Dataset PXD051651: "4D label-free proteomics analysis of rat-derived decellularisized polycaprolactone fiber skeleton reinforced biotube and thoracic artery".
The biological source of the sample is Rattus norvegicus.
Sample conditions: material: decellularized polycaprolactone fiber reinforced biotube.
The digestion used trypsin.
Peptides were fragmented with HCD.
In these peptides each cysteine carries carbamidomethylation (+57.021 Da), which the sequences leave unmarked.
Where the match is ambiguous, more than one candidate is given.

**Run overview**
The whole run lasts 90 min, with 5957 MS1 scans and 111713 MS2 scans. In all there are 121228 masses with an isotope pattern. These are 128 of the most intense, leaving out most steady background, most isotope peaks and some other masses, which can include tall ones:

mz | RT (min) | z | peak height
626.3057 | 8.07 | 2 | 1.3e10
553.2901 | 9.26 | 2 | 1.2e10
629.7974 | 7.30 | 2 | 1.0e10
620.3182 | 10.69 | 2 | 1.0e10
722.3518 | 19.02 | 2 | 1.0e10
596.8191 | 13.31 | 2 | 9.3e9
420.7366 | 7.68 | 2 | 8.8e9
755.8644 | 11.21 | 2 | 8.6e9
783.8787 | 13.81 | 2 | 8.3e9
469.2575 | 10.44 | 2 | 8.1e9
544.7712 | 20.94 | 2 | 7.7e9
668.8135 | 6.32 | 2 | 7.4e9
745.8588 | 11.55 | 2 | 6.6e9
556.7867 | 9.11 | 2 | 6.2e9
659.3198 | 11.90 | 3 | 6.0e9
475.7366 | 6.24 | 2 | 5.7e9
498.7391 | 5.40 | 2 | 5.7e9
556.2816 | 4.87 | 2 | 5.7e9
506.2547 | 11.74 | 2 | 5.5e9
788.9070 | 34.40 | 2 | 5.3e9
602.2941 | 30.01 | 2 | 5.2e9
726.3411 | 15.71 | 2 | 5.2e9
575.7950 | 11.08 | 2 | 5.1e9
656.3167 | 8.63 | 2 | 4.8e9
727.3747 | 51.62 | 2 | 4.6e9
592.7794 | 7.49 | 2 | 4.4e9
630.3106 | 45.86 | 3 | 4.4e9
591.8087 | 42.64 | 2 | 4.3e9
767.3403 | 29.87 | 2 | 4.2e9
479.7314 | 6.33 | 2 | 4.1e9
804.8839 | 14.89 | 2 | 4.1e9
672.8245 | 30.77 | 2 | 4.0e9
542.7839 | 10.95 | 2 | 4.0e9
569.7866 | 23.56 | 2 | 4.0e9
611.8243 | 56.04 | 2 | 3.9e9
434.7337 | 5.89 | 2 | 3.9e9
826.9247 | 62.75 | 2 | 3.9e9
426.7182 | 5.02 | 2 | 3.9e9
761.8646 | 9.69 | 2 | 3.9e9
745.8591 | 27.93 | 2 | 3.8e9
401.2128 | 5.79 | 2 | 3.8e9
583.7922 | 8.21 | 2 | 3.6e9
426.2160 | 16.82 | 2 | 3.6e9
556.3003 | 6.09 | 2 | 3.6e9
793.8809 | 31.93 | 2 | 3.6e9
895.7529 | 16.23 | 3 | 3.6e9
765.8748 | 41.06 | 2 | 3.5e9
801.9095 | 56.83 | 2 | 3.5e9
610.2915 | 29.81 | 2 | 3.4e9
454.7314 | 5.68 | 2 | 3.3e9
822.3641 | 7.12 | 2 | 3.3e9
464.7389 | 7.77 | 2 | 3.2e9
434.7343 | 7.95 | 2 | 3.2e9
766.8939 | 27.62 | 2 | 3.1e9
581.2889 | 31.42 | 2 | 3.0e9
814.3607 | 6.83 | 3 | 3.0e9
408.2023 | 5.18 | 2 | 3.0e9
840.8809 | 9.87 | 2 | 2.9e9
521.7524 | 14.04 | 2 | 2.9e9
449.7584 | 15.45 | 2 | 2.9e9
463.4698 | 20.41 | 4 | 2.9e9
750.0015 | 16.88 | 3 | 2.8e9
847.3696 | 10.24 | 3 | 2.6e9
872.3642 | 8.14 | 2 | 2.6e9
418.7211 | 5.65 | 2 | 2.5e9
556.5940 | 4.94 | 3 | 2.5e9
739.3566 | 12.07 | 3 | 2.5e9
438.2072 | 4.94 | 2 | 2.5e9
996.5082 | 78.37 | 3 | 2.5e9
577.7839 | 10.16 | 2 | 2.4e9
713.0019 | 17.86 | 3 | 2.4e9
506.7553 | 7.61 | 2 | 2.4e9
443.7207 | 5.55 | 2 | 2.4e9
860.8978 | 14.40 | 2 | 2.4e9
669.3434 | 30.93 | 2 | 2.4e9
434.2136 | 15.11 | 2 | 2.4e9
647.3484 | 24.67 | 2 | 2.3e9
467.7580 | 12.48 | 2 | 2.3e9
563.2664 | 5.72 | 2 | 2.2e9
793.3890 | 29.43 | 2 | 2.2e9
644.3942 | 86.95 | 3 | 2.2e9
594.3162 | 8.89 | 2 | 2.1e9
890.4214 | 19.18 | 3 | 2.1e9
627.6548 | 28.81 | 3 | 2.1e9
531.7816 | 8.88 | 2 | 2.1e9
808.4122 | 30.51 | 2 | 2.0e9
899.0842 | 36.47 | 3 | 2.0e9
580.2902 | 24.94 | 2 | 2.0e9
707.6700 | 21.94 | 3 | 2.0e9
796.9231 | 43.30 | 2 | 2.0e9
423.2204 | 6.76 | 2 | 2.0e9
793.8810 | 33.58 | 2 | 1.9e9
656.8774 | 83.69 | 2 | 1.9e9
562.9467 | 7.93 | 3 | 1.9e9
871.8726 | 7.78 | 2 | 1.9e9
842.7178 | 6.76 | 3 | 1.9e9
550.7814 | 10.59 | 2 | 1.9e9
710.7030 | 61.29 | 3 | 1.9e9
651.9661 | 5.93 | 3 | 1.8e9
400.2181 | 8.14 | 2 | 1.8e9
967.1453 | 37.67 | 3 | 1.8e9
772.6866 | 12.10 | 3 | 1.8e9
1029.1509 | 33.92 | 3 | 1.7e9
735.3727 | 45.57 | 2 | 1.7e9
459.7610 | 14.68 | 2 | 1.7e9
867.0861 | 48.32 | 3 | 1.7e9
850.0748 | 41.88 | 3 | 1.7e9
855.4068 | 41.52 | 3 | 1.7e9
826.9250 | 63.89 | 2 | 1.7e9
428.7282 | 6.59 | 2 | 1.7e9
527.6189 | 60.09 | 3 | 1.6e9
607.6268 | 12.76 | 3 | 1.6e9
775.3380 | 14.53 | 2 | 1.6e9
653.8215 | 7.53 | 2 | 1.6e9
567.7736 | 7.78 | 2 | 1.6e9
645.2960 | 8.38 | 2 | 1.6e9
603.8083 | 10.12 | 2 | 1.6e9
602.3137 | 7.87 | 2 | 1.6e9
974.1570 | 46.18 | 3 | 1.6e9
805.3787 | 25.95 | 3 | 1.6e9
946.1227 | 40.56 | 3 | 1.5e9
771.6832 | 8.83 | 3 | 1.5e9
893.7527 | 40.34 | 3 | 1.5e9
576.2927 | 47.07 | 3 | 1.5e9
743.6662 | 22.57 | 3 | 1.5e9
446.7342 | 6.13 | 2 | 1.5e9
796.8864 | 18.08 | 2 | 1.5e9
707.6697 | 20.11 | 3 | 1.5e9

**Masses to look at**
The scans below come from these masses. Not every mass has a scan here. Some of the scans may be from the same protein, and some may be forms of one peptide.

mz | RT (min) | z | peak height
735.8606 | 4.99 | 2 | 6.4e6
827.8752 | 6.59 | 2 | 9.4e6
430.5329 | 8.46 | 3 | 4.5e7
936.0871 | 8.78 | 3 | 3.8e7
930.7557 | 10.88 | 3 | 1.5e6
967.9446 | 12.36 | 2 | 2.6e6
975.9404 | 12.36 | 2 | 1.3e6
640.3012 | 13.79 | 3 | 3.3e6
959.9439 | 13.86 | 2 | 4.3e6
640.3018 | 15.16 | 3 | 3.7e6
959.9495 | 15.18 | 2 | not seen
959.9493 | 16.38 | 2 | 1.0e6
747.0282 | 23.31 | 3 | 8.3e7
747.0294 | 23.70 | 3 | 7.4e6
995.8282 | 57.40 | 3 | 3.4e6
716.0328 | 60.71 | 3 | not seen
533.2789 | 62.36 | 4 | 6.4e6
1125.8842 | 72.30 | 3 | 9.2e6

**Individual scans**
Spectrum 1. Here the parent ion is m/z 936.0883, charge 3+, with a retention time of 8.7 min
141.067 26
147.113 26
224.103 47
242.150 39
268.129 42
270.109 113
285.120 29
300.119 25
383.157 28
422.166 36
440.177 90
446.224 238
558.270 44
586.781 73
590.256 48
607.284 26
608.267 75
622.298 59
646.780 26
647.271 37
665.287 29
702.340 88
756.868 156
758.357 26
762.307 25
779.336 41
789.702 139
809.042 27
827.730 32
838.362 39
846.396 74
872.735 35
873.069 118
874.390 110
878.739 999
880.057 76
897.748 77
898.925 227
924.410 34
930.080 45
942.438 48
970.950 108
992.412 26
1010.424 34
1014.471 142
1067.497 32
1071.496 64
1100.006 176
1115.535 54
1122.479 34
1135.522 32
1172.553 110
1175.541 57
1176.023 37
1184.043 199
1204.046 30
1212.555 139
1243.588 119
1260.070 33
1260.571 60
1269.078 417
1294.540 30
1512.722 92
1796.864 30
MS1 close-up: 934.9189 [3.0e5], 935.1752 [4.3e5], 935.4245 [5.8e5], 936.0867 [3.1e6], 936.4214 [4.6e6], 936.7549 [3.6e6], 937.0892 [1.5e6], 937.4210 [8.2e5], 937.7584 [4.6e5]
Peaks accounted for:
ion	m/z
y29+++	878.739
y28++	1269.078
y4	446.224
y19++	898.925
y26++	1184.043
y24++	1100.006
y16++	756.868
y22++	1014.471
y27++	1212.555
y13	1243.588
b3	270.109
y9	874.390
y12	1172.553
y21++	970.950
y16	1512.722
b5	440.177
y7	702.340
y30+++	897.748
b7	608.267
y12++	586.781
y23++	1071.496
y28-NH3++	1260.571
y13++	622.298
y26-NH3++	1175.541
y11	1115.535
b7-H2O	590.256
y20++	942.438
prec-H2O+++	930.080
y11++	558.270
internal GPP(ox)	268.129
b9	779.336
internal P(ox)K	242.150
b5-H2O	422.166
b12	1010.424
y28-H2O++	1260.070
y25++	1135.522
y27-NH3++	1204.046
b15	1294.540
internal P(ox)GN	285.120
b8	665.287
b4	383.157
y1	147.113
b12-H2O	992.412
internal P(ox)GE	300.119
b9-NH3	762.307
Best match: DGPP(ox)GPAGNSGSP(ox)GNP(ox)GVAGP(ox)KGDAGQP(ox)GEK - 75%; or other - 25%
From: Collagen alpha-1(III) chain (Col3a1, P13941), if the peptide is right

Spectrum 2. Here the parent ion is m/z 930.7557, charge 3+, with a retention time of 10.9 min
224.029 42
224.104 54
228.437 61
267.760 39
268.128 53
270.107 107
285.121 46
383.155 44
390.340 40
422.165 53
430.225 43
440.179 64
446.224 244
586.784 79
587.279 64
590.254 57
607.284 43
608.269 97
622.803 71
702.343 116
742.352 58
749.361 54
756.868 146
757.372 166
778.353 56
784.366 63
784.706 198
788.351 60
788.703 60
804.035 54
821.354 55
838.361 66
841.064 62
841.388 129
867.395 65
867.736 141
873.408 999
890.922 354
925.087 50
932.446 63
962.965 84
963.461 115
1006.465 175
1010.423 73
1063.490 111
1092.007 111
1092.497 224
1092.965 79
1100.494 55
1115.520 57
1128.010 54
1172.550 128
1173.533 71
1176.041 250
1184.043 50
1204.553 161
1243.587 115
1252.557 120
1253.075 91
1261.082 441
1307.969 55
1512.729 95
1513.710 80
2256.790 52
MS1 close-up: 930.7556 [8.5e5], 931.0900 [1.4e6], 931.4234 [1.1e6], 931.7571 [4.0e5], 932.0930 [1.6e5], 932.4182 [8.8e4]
Peaks accounted for:
ion	m/z
y29+++	873.408
y28++	1261.082
y19++	890.922
y26++	1176.041
y4	446.224
y22++	1006.465
y16++ iso1	757.372
y27++	1204.553
y16++	756.868
y12	1172.550
y28-NH3++	1252.557
y7	702.343
y13	1243.587
y21++ iso1	963.461
y23++	1063.490
y24++	1092.007
b3	270.107
b7	608.269
y16	1512.729
y21++	962.965
y12++	586.784
b12	1010.423
b5	440.179
y11	1115.520
b7-H2O	590.254
b26-NH3++	1100.494
b5-H2O	422.165
internal GPP(ox)	268.128
prec-NH3+++	925.087
internal GNP(ox)	285.121
b4	383.155
Best match: DGPP(ox)GPAGNSGSPGNP(ox)GVAGP(ox)KGDAGQP(ox)GEK - 40%; or other - 60%
From: Collagen alpha-1(III) chain (Col3a1, P13941), if the peptide is right

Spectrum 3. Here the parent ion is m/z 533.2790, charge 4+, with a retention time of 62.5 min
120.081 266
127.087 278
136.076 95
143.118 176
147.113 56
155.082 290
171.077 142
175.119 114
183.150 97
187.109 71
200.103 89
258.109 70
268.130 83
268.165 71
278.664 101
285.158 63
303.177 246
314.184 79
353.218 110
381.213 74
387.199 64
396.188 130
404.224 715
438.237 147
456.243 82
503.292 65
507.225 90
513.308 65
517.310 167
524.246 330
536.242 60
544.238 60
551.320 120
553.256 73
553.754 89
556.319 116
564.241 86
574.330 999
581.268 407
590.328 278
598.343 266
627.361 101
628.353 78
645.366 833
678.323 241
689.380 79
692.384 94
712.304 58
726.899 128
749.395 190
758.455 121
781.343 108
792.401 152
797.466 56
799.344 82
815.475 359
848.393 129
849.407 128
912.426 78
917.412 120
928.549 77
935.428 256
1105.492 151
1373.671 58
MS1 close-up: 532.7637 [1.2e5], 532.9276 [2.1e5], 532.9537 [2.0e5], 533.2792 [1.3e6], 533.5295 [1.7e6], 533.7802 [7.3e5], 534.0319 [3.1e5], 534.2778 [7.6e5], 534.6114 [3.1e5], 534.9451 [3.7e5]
Peaks accounted for:
ion	m/z
y6	574.330
y7	645.366
y4	404.224
b7	581.268
y9	815.475
b6	524.246
b2	155.082
a2	127.087
y13++	598.343
b11	935.428
y3	303.177
b8	678.323
y5	517.310
b13	1105.492
internal P(ox)GPLG	438.237
internal P(ox)G	171.077
b5	396.188
b10	848.393
y16++	726.899
y8	758.455
b11-H2O	917.412
internal P(ox)GPLGI	551.320
y6-H2O	556.319
y1	175.119
y7-H2O	627.361
y6-H2O++	278.664
b6-NH3	507.225
internal AQ	200.103
b7-NH3	564.241
b3	268.130
y7-H2O++	314.184
y10	928.549
internal P(ox)GPL	381.213
internal GPL	268.165
internal P(ox)GS	258.109
y11++	513.308
y4-NH3	387.199
y9-H2O	797.466
Best match: GPP(ox)GAQGPP(ox)GSP(ox)GPLGIAGLTGAR - 65%; or other - 35%
From: Collagen alpha-1(III) chain (Col3a1, P13941), if the peptide is right

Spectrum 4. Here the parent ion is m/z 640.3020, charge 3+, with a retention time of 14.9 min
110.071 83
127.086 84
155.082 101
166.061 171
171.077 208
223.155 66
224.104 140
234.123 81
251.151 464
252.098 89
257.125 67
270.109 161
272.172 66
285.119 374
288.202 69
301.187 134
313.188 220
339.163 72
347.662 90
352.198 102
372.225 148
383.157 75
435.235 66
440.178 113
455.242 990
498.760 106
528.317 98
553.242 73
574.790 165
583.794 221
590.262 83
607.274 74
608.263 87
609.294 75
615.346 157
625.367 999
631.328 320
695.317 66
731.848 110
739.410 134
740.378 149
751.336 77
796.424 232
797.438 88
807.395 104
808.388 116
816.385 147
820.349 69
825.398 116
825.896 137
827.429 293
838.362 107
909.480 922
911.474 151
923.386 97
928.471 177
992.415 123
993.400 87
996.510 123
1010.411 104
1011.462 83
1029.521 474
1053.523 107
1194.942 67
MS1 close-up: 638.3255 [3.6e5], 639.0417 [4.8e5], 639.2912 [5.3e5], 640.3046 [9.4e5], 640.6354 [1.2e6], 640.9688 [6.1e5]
Peaks accounted for:
ion	m/z
y7	625.367
y10++	455.242
y10	909.480
internal P(ox)GN	285.119
y9	796.424
y7++	313.188
internal P(ox)G	171.077
b3	270.109
y4	372.225
y19-H2O++	816.385
y19++ iso1	825.896
y3	301.187
y8	739.410
b12-H2O	992.415
y11	996.510
y19++	825.398
b5	440.178
y17-NH3++	731.848
y12	1053.523
y11++	498.760
b12	1010.411
internal GP	155.082
y6	528.317
b11	923.386
b3-H2O	252.098
b12-NH3	993.400
b7	608.263
internal GP-CO	127.086
b7-H2O	590.262
b4	383.157
Best match: DGPP(ox)GPAGNSGSP(ox)GNPGVAGPK - 75%; or other - 25%
From: Collagen alpha-1(III) chain (Col3a1, P13941), if the peptide is right

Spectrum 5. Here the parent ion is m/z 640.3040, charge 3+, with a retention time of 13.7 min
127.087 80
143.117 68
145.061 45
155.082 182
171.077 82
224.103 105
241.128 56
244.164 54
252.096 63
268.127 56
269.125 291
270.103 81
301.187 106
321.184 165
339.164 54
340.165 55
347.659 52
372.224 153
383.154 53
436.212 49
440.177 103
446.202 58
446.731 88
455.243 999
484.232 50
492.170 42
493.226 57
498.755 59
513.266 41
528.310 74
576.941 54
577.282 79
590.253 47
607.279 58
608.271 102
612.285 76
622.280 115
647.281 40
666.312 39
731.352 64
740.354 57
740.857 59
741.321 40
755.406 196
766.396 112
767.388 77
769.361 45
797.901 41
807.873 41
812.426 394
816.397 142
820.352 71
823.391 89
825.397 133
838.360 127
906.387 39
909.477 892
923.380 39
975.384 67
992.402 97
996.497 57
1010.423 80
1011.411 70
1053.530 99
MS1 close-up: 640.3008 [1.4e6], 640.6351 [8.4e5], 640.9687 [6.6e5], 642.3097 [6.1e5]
Peaks accounted for:
ion	m/z
y10++	455.243
y10	909.477
y9	812.426
internal PGN	269.125
y8	755.406
internal GP	155.082
y7++	321.184
y4	372.224
y19-H2O++	816.397
y19++	825.397
y3	301.187
b5	440.177
b7	608.271
y12	1053.530
b12-H2O	992.402
y10-NH3++	446.731
internal P(ox)G	171.077
b3	270.103
internal GP-CO	127.087
b12	1010.423
y6	528.310
y17-H2O++	731.352
b3-H2O	252.096
y11++	498.755
y17++ iso1	740.857
y11	996.497
y17++	740.354
internal GPP(ox)	268.127
internal P(ox)GPA	339.164
y2	244.164
b4	383.154
b7-H2O	590.253
a2	145.061
b8-H2O	647.281
b11	923.380
Best match: DGPP(ox)GPAGNSGSPGNP(ox)GVAGPK - 90%
From: Collagen alpha-1(III) chain (Col3a1, P13941)

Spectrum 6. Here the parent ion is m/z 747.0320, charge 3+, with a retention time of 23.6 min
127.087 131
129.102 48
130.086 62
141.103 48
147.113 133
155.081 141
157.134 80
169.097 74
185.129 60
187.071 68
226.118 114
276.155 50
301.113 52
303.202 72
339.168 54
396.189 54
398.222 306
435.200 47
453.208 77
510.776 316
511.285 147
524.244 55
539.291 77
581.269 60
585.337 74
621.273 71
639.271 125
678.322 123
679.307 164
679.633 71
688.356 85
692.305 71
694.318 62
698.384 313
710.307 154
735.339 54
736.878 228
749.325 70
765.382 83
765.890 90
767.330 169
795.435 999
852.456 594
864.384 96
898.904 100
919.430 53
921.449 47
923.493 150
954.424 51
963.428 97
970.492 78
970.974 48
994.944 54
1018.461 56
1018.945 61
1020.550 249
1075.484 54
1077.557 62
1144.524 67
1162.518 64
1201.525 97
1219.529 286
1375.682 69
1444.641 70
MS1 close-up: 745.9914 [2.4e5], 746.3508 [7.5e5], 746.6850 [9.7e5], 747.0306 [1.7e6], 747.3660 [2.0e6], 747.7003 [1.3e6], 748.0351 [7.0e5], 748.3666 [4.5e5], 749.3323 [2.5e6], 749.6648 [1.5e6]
Peaks accounted for:
ion	m/z
y8	795.435
y9	852.456
y11++	510.776
y7	698.384
y8++	398.222
b16	1219.529
y11	1020.550
y17++	736.878
b10	767.330
b9	710.307
y10	923.493
y5-NH3	511.285
internal GP	155.081
y1	147.113
internal GP-CO	127.087
b8	639.271
internal PQ	226.118
b16-H2O	1201.525
b11	864.384
y18++ iso1	765.890
y16++	688.356
y18++	765.382
y12++	539.291
internal P(ox)GPQG	453.208
internal PA	169.097
y6	585.337
y3	303.202
b9-H2O	692.305
b10-H2O	749.325
b19	1444.641
y16	1375.682
b2	187.071
b15	1162.518
y1-NH3	130.086
y12	1077.557
b13	1018.461
b14	1075.484
internal P(ox)GPQ	396.189
internal PP(ox)GA	339.168
b4	301.113
internal PA-CO	141.103
y1-H2O	129.102
y22++	921.449
Best match: GEGGPP(ox)GAAGPPGGSGPAGPP(ox)GPQGVK - 70%; or other - 30%
From: Collagen alpha-1(III) chain (Col3a1, P13941), if the peptide is right

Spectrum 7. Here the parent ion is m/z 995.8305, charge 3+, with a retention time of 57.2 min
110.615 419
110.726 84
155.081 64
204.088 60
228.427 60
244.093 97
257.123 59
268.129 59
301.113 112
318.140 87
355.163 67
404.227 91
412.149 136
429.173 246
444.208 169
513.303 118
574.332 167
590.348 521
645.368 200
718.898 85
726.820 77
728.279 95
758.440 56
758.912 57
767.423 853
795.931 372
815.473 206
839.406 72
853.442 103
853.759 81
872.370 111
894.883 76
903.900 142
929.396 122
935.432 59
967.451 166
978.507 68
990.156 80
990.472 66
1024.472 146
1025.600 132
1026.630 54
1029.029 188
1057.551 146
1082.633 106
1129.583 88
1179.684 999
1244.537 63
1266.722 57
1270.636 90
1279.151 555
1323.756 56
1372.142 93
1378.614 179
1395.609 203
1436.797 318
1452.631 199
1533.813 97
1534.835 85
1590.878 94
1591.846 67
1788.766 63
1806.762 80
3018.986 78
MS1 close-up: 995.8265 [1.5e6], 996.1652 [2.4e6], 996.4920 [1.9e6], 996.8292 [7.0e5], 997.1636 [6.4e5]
Peaks accounted for:
ion	m/z
y13	1179.684
y17++	767.423
y28++	1279.151
y13++	590.348
y18++	795.931
y16	1436.797
b5	429.173
y9	815.473
b15	1395.609
y7	645.368
b16	1452.631
y6	574.332
b20++	903.900
b5-NH3	412.149
y11	1025.600
y11++	513.303
b4	301.113
y12	1082.633
y17	1533.813
b3	244.093
b8	728.279
y18	1590.878
y4	404.227
y28-NH3++	1270.636
y25++	1129.583
y16++	718.898
prec-NH3+++	990.156
b20	1806.762
b16++	726.820
b20-H2O++	894.883
internal P(ox)P(ox)GA	355.163
internal GP	155.081
b20-H2O	1788.766
internal GPP(ox)	268.129
internal AGQ	257.123
y17-NH3++	758.912
y14	1266.722
y8	758.440
y15	1323.756
Best match: GDAGQP(ox)GEKGP(ox)P(ox)GAQGPP(ox)GSPGPLGIAGLTGAR - 70%; or other - 30%
From: Collagen alpha-1(III) chain (Col3a1, P13941), if the peptide is right

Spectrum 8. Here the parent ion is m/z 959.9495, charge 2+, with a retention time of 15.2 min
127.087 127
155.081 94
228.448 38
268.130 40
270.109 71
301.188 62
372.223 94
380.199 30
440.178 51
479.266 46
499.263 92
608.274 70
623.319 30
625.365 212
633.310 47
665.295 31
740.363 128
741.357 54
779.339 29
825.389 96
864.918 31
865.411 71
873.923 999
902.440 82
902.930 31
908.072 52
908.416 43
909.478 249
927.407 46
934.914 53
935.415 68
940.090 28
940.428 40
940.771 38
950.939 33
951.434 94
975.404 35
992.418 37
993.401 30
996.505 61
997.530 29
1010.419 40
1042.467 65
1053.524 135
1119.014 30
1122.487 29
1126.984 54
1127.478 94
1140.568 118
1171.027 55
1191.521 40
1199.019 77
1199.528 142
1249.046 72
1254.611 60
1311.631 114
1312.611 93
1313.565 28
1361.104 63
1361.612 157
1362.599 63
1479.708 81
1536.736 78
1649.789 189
The same neutral mass as scan 5, in a different charge state. A modification may sit on another residue here, which would move the fragments between the two sites. The peaks in common include that scan's b12, y3, y4, y10, y11, y12, y17++ and y19++.
Peaks accounted for:
ion	m/z
y20++	873.923
y10	909.478
y7	625.365
y19	1649.789
y12	1053.524
y17++	740.363
internal GP-CO	127.087
y13	1140.568
y15	1311.631
y19++	825.389
prec-NH3++	951.434
y4	372.223
internal GP	155.081
y21++	902.440
y17	1479.708
y18	1536.736
y20-NH3++	865.411
b3	270.109
b7	608.274
y3	301.188
y11	996.505
y14	1254.611
b5	440.178
b12	1010.419
internal GPP(ox)	268.130
b12-H2O	992.418
prec-H2O++	950.939
y20-H2O++	864.918
b8	665.295
b12-NH3	993.401
b9	779.339
Best match: DGPP(ox)GPAGNSGSP(ox)GNPGVAGPK - 75%; or other - 25%
From: Collagen alpha-1(III) chain (Col3a1, P13941), if the peptide is right

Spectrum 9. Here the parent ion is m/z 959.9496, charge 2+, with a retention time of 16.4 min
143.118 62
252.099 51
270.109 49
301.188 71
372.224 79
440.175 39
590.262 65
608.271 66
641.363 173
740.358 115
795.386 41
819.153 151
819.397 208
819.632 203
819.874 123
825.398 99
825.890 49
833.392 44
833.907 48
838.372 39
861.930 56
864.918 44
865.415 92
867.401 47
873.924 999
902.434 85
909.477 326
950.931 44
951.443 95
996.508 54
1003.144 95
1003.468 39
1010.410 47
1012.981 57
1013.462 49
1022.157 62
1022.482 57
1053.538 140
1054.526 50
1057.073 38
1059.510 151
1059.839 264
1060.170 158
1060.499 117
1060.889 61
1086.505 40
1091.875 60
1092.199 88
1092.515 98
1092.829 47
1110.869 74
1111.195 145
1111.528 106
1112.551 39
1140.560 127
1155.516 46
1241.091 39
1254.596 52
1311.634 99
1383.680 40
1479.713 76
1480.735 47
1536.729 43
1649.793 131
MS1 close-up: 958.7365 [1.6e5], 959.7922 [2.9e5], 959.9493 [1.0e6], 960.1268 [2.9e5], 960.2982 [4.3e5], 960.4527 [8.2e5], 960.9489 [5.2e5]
The same neutral mass as scan 5, in a different charge state, but 3 min later. The peaks in common include scan 5's b12, y3, y4, y10, y11, y12, y17++ and y19++.
Peaks accounted for:
ion	m/z
y20++	873.924
y10	909.477
y7	641.363
y12	1053.538
y19	1649.793
y13	1140.560
y17++	740.358
y15	1311.634
y19++	825.398
prec-NH3++	951.443
y20-NH3++	865.415
y21++	902.434
y4	372.224
y17	1479.713
y3	301.188
b7	608.271
b7-H2O	590.262
y11	996.508
y14	1254.596
b3-H2O	252.099
b3	270.109
b12	1010.410
y20-H2O++	864.918
prec-H2O++	950.931
y18	1536.729
y9-NH3	795.386
b5	440.175
Best match: DGPP(ox)GPAGNSGSPGNP(ox)GVAGPK - 75%; or other - 25%
From: Collagen alpha-1(III) chain (Col3a1, P13941), if the peptide is right

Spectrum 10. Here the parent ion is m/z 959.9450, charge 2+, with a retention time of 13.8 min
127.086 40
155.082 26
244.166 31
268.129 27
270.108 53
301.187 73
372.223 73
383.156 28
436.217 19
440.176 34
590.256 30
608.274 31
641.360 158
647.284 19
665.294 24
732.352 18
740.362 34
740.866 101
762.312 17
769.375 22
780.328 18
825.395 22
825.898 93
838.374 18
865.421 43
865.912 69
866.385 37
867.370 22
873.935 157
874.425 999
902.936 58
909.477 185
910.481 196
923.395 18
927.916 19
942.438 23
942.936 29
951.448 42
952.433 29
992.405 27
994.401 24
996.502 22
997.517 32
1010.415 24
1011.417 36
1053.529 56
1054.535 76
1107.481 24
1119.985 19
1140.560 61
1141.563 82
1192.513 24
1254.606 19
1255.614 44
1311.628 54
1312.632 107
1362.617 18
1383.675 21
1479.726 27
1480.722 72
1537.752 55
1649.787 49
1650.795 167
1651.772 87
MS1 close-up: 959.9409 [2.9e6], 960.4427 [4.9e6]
The same neutral mass as scan 5, in a different charge state and at about the same time. Shared peaks include that scan's y2, y3, y4, y10, y11, y12, y17++ and y19++.
Peaks accounted for:
ion	m/z
y10 iso1	910.481
y10	909.477
y7	641.360
y13 iso1	1141.563
y3	301.187
y4	372.223
y13	1140.560
y12	1053.529
y15	1311.628
b3	270.108
y19	1649.787
b5	440.176
y17++	740.362
y2	244.166
b7-H2O	590.256
b4	383.156
internal GPP(ox)	268.129
y17	1479.726
b12-H2O	992.405
b8	665.294
b12	1010.415
y11	996.502
y19++	825.395
y14	1254.606
internal PP(ox)GPA	436.217
Best match: DGPP(ox)GPAGNSGSPGNP(ox)GVAGPK - 75%; or other - 25%
From: Collagen alpha-1(III) chain (Col3a1, P13941), if the peptide is right

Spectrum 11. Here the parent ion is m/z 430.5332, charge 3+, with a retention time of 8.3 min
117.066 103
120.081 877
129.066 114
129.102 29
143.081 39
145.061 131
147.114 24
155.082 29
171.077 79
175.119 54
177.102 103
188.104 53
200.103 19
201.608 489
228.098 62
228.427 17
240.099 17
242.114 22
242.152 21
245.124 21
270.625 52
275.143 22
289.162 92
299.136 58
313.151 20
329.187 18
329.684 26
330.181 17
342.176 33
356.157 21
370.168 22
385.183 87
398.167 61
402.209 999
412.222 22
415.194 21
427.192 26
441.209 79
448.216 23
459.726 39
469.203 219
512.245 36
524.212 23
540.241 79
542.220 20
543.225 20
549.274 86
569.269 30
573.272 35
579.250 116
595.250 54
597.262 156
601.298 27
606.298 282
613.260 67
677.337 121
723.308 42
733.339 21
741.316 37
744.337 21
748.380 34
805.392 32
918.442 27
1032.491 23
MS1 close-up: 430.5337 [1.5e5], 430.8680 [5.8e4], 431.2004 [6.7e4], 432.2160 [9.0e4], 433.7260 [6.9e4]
Peaks accounted for:
ion	m/z
y4	402.209
imm. F	120.081
y4++	201.608
y6	606.298
internal P(ox)GGP(ox)GA	469.203
b2	145.061
y7	677.337
internal GA	129.066
a2	117.066
y3	289.162
y4-NH3	385.183
y5	549.274
internal P(ox)G	171.077
b8	613.260
internal P(ox)GG	228.098
internal P(ox)GGP(ox)G	398.167
internal GP(ox)GA	299.136
b8-H2O	595.250
y1	175.119
b10-H2O	723.308
y10++	459.726
internal AA	143.081
b10	741.316
y13++	573.272
y8	748.380
y9	805.392
y10	918.442
b7-H2O	524.212
y12	1032.491
internal P(ox)GA	242.114
y5++	275.143
internal P(ox)GAA	313.151
b7	542.220
internal GAA	200.103
b3-H2O	240.099
Best match: GSP(ox)GGP(ox)GAAGFP(ox)GGR - 70%; or other - 30%
From: Collagen alpha-1(III) chain (Col3a1, P13941), if the peptide is right

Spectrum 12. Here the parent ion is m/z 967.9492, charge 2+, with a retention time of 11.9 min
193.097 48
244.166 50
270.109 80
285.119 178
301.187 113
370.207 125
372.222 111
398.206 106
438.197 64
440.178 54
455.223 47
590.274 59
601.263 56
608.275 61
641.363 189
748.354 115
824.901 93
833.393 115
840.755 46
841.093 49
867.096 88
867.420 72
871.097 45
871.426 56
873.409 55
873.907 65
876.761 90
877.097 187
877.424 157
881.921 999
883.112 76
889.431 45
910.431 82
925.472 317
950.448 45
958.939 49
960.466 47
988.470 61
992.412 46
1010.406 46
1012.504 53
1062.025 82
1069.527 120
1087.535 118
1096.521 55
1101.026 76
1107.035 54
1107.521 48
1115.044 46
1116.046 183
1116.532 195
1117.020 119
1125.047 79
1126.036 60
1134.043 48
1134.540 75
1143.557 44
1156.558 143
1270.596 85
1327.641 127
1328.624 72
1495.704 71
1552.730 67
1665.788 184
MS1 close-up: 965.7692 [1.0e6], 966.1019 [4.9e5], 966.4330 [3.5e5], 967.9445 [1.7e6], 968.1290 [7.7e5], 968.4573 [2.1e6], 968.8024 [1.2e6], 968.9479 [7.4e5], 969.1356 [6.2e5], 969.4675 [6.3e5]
Against scan 5, the neutral mass is about 15.99 Da heavier. Shared peaks include that scan's b3, b5, b7, b12, y2, y3 and y4. Shifted by that mass, divided by the ion's charge: scan 5's y10 to 925.472, y11 to 1012.504, y12 to 1069.527, y17++ to 748.354, y19++ to 833.393.
Peaks accounted for:
ion	m/z
y20++	881.921
y10	925.472
y7	641.363
y19	1665.788
internal P(ox)GN	285.119
y13	1156.558
y15	1327.641
y12	1069.527
y19++	833.393
y17++	748.354
y3	301.187
y4	372.222
internal P(ox)GVAG	398.206
y14	1270.596
y21++	910.431
b3	270.109
y17	1495.704
y18	1552.730
y20-NH3++ iso1	873.907
b7	608.275
y20-NH3++	873.409
b5	440.178
y11	1012.504
y2	244.166
prec-H2O++	958.939
b12	1010.406
b12-H2O	992.412
Best match: DGPP(ox)GPAGNSGSP(ox)GNP(ox)GVAGPK - 75%; or other - 25%
From: Collagen alpha-1(III) chain (Col3a1, P13941), if the peptide is right

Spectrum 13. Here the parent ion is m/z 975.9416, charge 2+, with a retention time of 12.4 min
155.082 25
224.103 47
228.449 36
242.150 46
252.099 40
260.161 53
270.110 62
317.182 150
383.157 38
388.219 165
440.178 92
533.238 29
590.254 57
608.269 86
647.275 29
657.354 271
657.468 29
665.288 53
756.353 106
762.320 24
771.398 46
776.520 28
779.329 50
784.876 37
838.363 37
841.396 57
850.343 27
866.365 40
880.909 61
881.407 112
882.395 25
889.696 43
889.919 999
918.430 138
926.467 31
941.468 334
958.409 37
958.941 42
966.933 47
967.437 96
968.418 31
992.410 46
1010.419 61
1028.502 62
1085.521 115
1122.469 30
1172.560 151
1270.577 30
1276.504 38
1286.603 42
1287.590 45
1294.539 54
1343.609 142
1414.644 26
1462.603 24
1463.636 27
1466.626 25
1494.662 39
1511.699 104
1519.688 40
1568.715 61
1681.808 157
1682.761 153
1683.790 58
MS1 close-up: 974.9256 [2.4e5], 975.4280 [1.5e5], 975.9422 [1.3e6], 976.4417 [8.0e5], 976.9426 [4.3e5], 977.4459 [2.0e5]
Relative to scan 5, this peptide measures about 31.98 Da heavier. Recurring here: scan 5's b3, b4, b5, b7 and b12. Moved by the same mass, divided by the ion's charge: that scan's y10 to 941.468, y12 to 1085.521, y17++ to 756.353, y19++ to 841.396.
Peaks accounted for:
ion	m/z
y20++	889.919
y10	941.468
y7	657.354
y4	388.219
y19	1681.808
y13	1172.560
y3	317.182
y15	1343.609
y21++	918.430
y12	1085.521
y20-NH3++	881.407
y17++	756.353
y17	1511.699
prec-NH3++	967.437
b5	440.178
b7	608.269
y11	1028.502
b3	270.110
y20-H2O++	880.909
b12	1010.419
y18	1568.715
y19++	841.396
b7-H2O	590.254
b15	1294.539
b8	665.288
y2	260.161
b9	779.329
prec-H2O++	966.933
y2-H2O	242.150
y8	771.398
b12-H2O	992.410
y14	1286.603
b10	866.365
b3-H2O	252.099
y17-NH3	1494.662
b15-H2O	1276.504
b4	383.157
y18++	784.876
b8-H2O	647.275
y16	1414.644
internal GP	155.082
b9-NH3	762.320
Best match: DGPP(ox)GPAGNSGSP(ox)GNP(ox)GVAGP(ox)K - 75%; or other - 25%
From: Collagen alpha-1(III) chain (Col3a1, P13941), if the peptide is right

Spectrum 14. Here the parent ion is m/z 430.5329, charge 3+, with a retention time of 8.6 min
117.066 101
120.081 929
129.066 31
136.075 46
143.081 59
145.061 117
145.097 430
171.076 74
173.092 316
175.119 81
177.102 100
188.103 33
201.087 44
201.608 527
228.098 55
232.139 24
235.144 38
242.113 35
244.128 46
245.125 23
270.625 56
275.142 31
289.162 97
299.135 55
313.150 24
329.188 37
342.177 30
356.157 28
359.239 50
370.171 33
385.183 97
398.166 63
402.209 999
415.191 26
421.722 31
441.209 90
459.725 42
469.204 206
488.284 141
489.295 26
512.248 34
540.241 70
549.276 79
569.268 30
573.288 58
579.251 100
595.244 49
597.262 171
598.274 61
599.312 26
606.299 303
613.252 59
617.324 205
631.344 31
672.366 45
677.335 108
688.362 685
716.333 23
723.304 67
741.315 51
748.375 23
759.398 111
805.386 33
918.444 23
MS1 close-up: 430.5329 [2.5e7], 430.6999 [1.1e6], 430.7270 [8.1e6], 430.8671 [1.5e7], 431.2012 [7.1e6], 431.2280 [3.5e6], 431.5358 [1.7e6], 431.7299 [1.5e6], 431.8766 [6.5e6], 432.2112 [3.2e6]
Peaks accounted for:
ion	m/z
y4	402.209
imm. F	120.081
y4++	201.608
internal SP(ox)-CO	173.092
y6	606.299
internal P(ox)GGP(ox)GA	469.204
b2	145.061
y7	677.335
a2	117.066
y3	289.162
y4-NH3	385.183
y1	175.119
y5	549.276
internal P(ox)G	171.076
b10-H2O	723.304
internal P(ox)GGP(ox)G	398.166
internal AA	143.081
b8	613.252
internal GP(ox)GA	299.135
internal P(ox)GG	228.098
b10	741.315
b8-H2O	595.244
internal SP(ox)	201.087
y10++	459.725
internal P(ox)GA	242.113
internal P(ox)GAAG	370.171
y5++	275.142
internal GA	129.066
y2	232.139
internal P(ox)GAA	313.150
y8	748.375
y10	918.444
Best match: GSP(ox)GGP(ox)GAAGFP(ox)GGR - 50%; or other - 50%
From: Collagen alpha-1(III) chain (Col3a1, P13941), if the peptide is right

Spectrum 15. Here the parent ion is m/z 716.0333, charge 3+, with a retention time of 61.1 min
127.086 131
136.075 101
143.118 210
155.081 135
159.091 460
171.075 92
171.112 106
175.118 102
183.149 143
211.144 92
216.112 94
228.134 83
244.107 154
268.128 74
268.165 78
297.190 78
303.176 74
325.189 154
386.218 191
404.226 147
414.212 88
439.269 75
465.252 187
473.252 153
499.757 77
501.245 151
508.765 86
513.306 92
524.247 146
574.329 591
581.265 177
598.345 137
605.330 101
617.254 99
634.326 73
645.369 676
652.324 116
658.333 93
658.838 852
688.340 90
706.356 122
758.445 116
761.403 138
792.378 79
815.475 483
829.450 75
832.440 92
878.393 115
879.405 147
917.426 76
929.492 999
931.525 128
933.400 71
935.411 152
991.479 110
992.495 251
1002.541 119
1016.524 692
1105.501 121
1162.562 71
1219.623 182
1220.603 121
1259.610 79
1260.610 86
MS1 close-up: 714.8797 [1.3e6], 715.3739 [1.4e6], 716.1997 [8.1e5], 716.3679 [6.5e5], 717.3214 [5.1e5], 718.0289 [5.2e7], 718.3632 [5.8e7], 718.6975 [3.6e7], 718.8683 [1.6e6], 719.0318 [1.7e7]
Peaks accounted for:
ion	m/z
y7	645.369
y6	574.329
y9	815.475
y4-H2O	386.218
b7	581.265
internal GPLG	325.189
y4	404.226
b6	524.247
y13++	598.345
b2	155.081
a2	127.086
y8	758.445
y1	175.118
y11++	513.306
internal GPL	268.165
y3	303.176
b3	268.128
b11-H2O	933.400
Best match: GPP(ox)GAQGP(ox)P(ox)GSP(ox)GPLGIAGLTGAR - 70%; or other - 30%
From: Collagen alpha-1(III) chain (Col3a1, P13941), if the peptide is right

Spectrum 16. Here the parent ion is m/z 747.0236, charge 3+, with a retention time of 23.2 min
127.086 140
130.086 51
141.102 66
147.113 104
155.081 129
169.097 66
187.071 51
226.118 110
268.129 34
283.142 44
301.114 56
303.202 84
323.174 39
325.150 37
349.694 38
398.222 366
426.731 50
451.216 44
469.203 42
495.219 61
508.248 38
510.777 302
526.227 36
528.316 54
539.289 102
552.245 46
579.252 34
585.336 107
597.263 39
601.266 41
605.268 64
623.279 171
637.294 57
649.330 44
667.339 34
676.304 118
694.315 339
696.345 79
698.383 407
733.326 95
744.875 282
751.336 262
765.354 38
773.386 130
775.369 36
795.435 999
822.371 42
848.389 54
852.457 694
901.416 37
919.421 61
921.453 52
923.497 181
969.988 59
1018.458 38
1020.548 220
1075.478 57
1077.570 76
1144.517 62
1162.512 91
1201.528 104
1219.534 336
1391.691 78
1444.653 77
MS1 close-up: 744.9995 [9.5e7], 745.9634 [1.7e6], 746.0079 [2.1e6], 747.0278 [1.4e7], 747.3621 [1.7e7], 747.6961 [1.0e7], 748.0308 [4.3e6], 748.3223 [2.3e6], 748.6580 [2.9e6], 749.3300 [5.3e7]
Peaks accounted for:
ion	m/z
y8	795.435
y9	852.457
y7	698.383
y8++	398.222
b9	694.315
b16	1219.534
y11++	510.777
y17++	744.875
b10	751.336
y11	1020.548
y10	923.497
b8	623.279
internal GP-CO	127.086
y18++	773.386
internal GP	155.081
b9-H2O	676.304
internal PQ	226.118
y6	585.336
y1	147.113
b16-H2O	1201.528
y12++	539.289
b10-H2O	733.326
b15	1162.512
y3	303.202
y16++	696.345
y16	1391.691
b19	1444.653
y12	1077.570
internal PA-CO	141.102
internal PA	169.097
b8-H2O	605.268
b6	495.219
y23++	969.988
b14	1075.478
b4	301.114
y5	528.316
b11	848.389
y22++	921.453
y1-NH3	130.086
b2	187.071
y9++	426.731
b7	552.245
internal GPQ	283.142
internal PP(ox)GGSG	469.203
internal PPGA	323.174
b13	1018.458
y7++	349.694
internal GPP(ox)G	325.150
internal GPP(ox)	268.129
Best match: GEGGPPGAAGPP(ox)GGSGPAGPP(ox)GPQGVK - 40%; or other - 60%
From: Collagen alpha-1(III) chain (Col3a1, P13941), if the peptide is right

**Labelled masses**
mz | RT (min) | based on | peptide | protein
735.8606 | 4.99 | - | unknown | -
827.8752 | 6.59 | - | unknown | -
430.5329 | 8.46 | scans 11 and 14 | GSP(ox)GGP(ox)GAAGFP(ox)GGR (uncertain) | Col3a1, if the peptide is right
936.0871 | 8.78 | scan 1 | DGPP(ox)GPAGNSGSP(ox)GNP(ox)GVAGP(ox)KGDAGQP(ox)GEK (uncertain) | Col3a1, if the peptide is right
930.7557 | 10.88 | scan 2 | DGPP(ox)GPAGNSGSPGNP(ox)GVAGP(ox)KGDAGQP(ox)GEK (only a guess) | Col3a1, if the peptide is right
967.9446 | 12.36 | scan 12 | DGPP(ox)GPAGNSGSP(ox)GNP(ox)GVAGPK (uncertain) | Col3a1, if the peptide is right
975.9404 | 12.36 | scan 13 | DGPP(ox)GPAGNSGSP(ox)GNP(ox)GVAGP(ox)K (uncertain) | Col3a1, if the peptide is right
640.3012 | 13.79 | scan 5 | DGPP(ox)GPAGNSGSPGNP(ox)GVAGPK | Col3a1
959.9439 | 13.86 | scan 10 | DGPP(ox)GPAGNSGSPGNP(ox)GVAGPK (uncertain) | Col3a1, if the peptide is right
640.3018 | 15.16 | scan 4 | DGPP(ox)GPAGNSGSP(ox)GNPGVAGPK (uncertain) | Col3a1, if the peptide is right
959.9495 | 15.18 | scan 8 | DGPP(ox)GPAGNSGSP(ox)GNPGVAGPK (uncertain) | Col3a1, if the peptide is right
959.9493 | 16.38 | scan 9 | DGPP(ox)GPAGNSGSPGNP(ox)GVAGPK (uncertain) | Col3a1, if the peptide is right
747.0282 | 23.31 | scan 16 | GEGGPPGAAGPP(ox)GGSGPAGPP(ox)GPQGVK (only a guess) | Col3a1, if the peptide is right
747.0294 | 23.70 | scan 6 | GEGGPP(ox)GAAGPPGGSGPAGPP(ox)GPQGVK (uncertain) | Col3a1, if the peptide is right
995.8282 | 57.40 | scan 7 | GDAGQP(ox)GEKGP(ox)P(ox)GAQGPP(ox)GSPGPLGIAGLTGAR (uncertain) | Col3a1, if the peptide is right
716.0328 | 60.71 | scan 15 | GPP(ox)GAQGP(ox)P(ox)GSP(ox)GPLGIAGLTGAR (uncertain) | Col3a1, if the peptide is right
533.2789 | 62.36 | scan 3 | GPP(ox)GAQGPP(ox)GSP(ox)GPLGIAGLTGAR (uncertain) | Col3a1, if the peptide is right
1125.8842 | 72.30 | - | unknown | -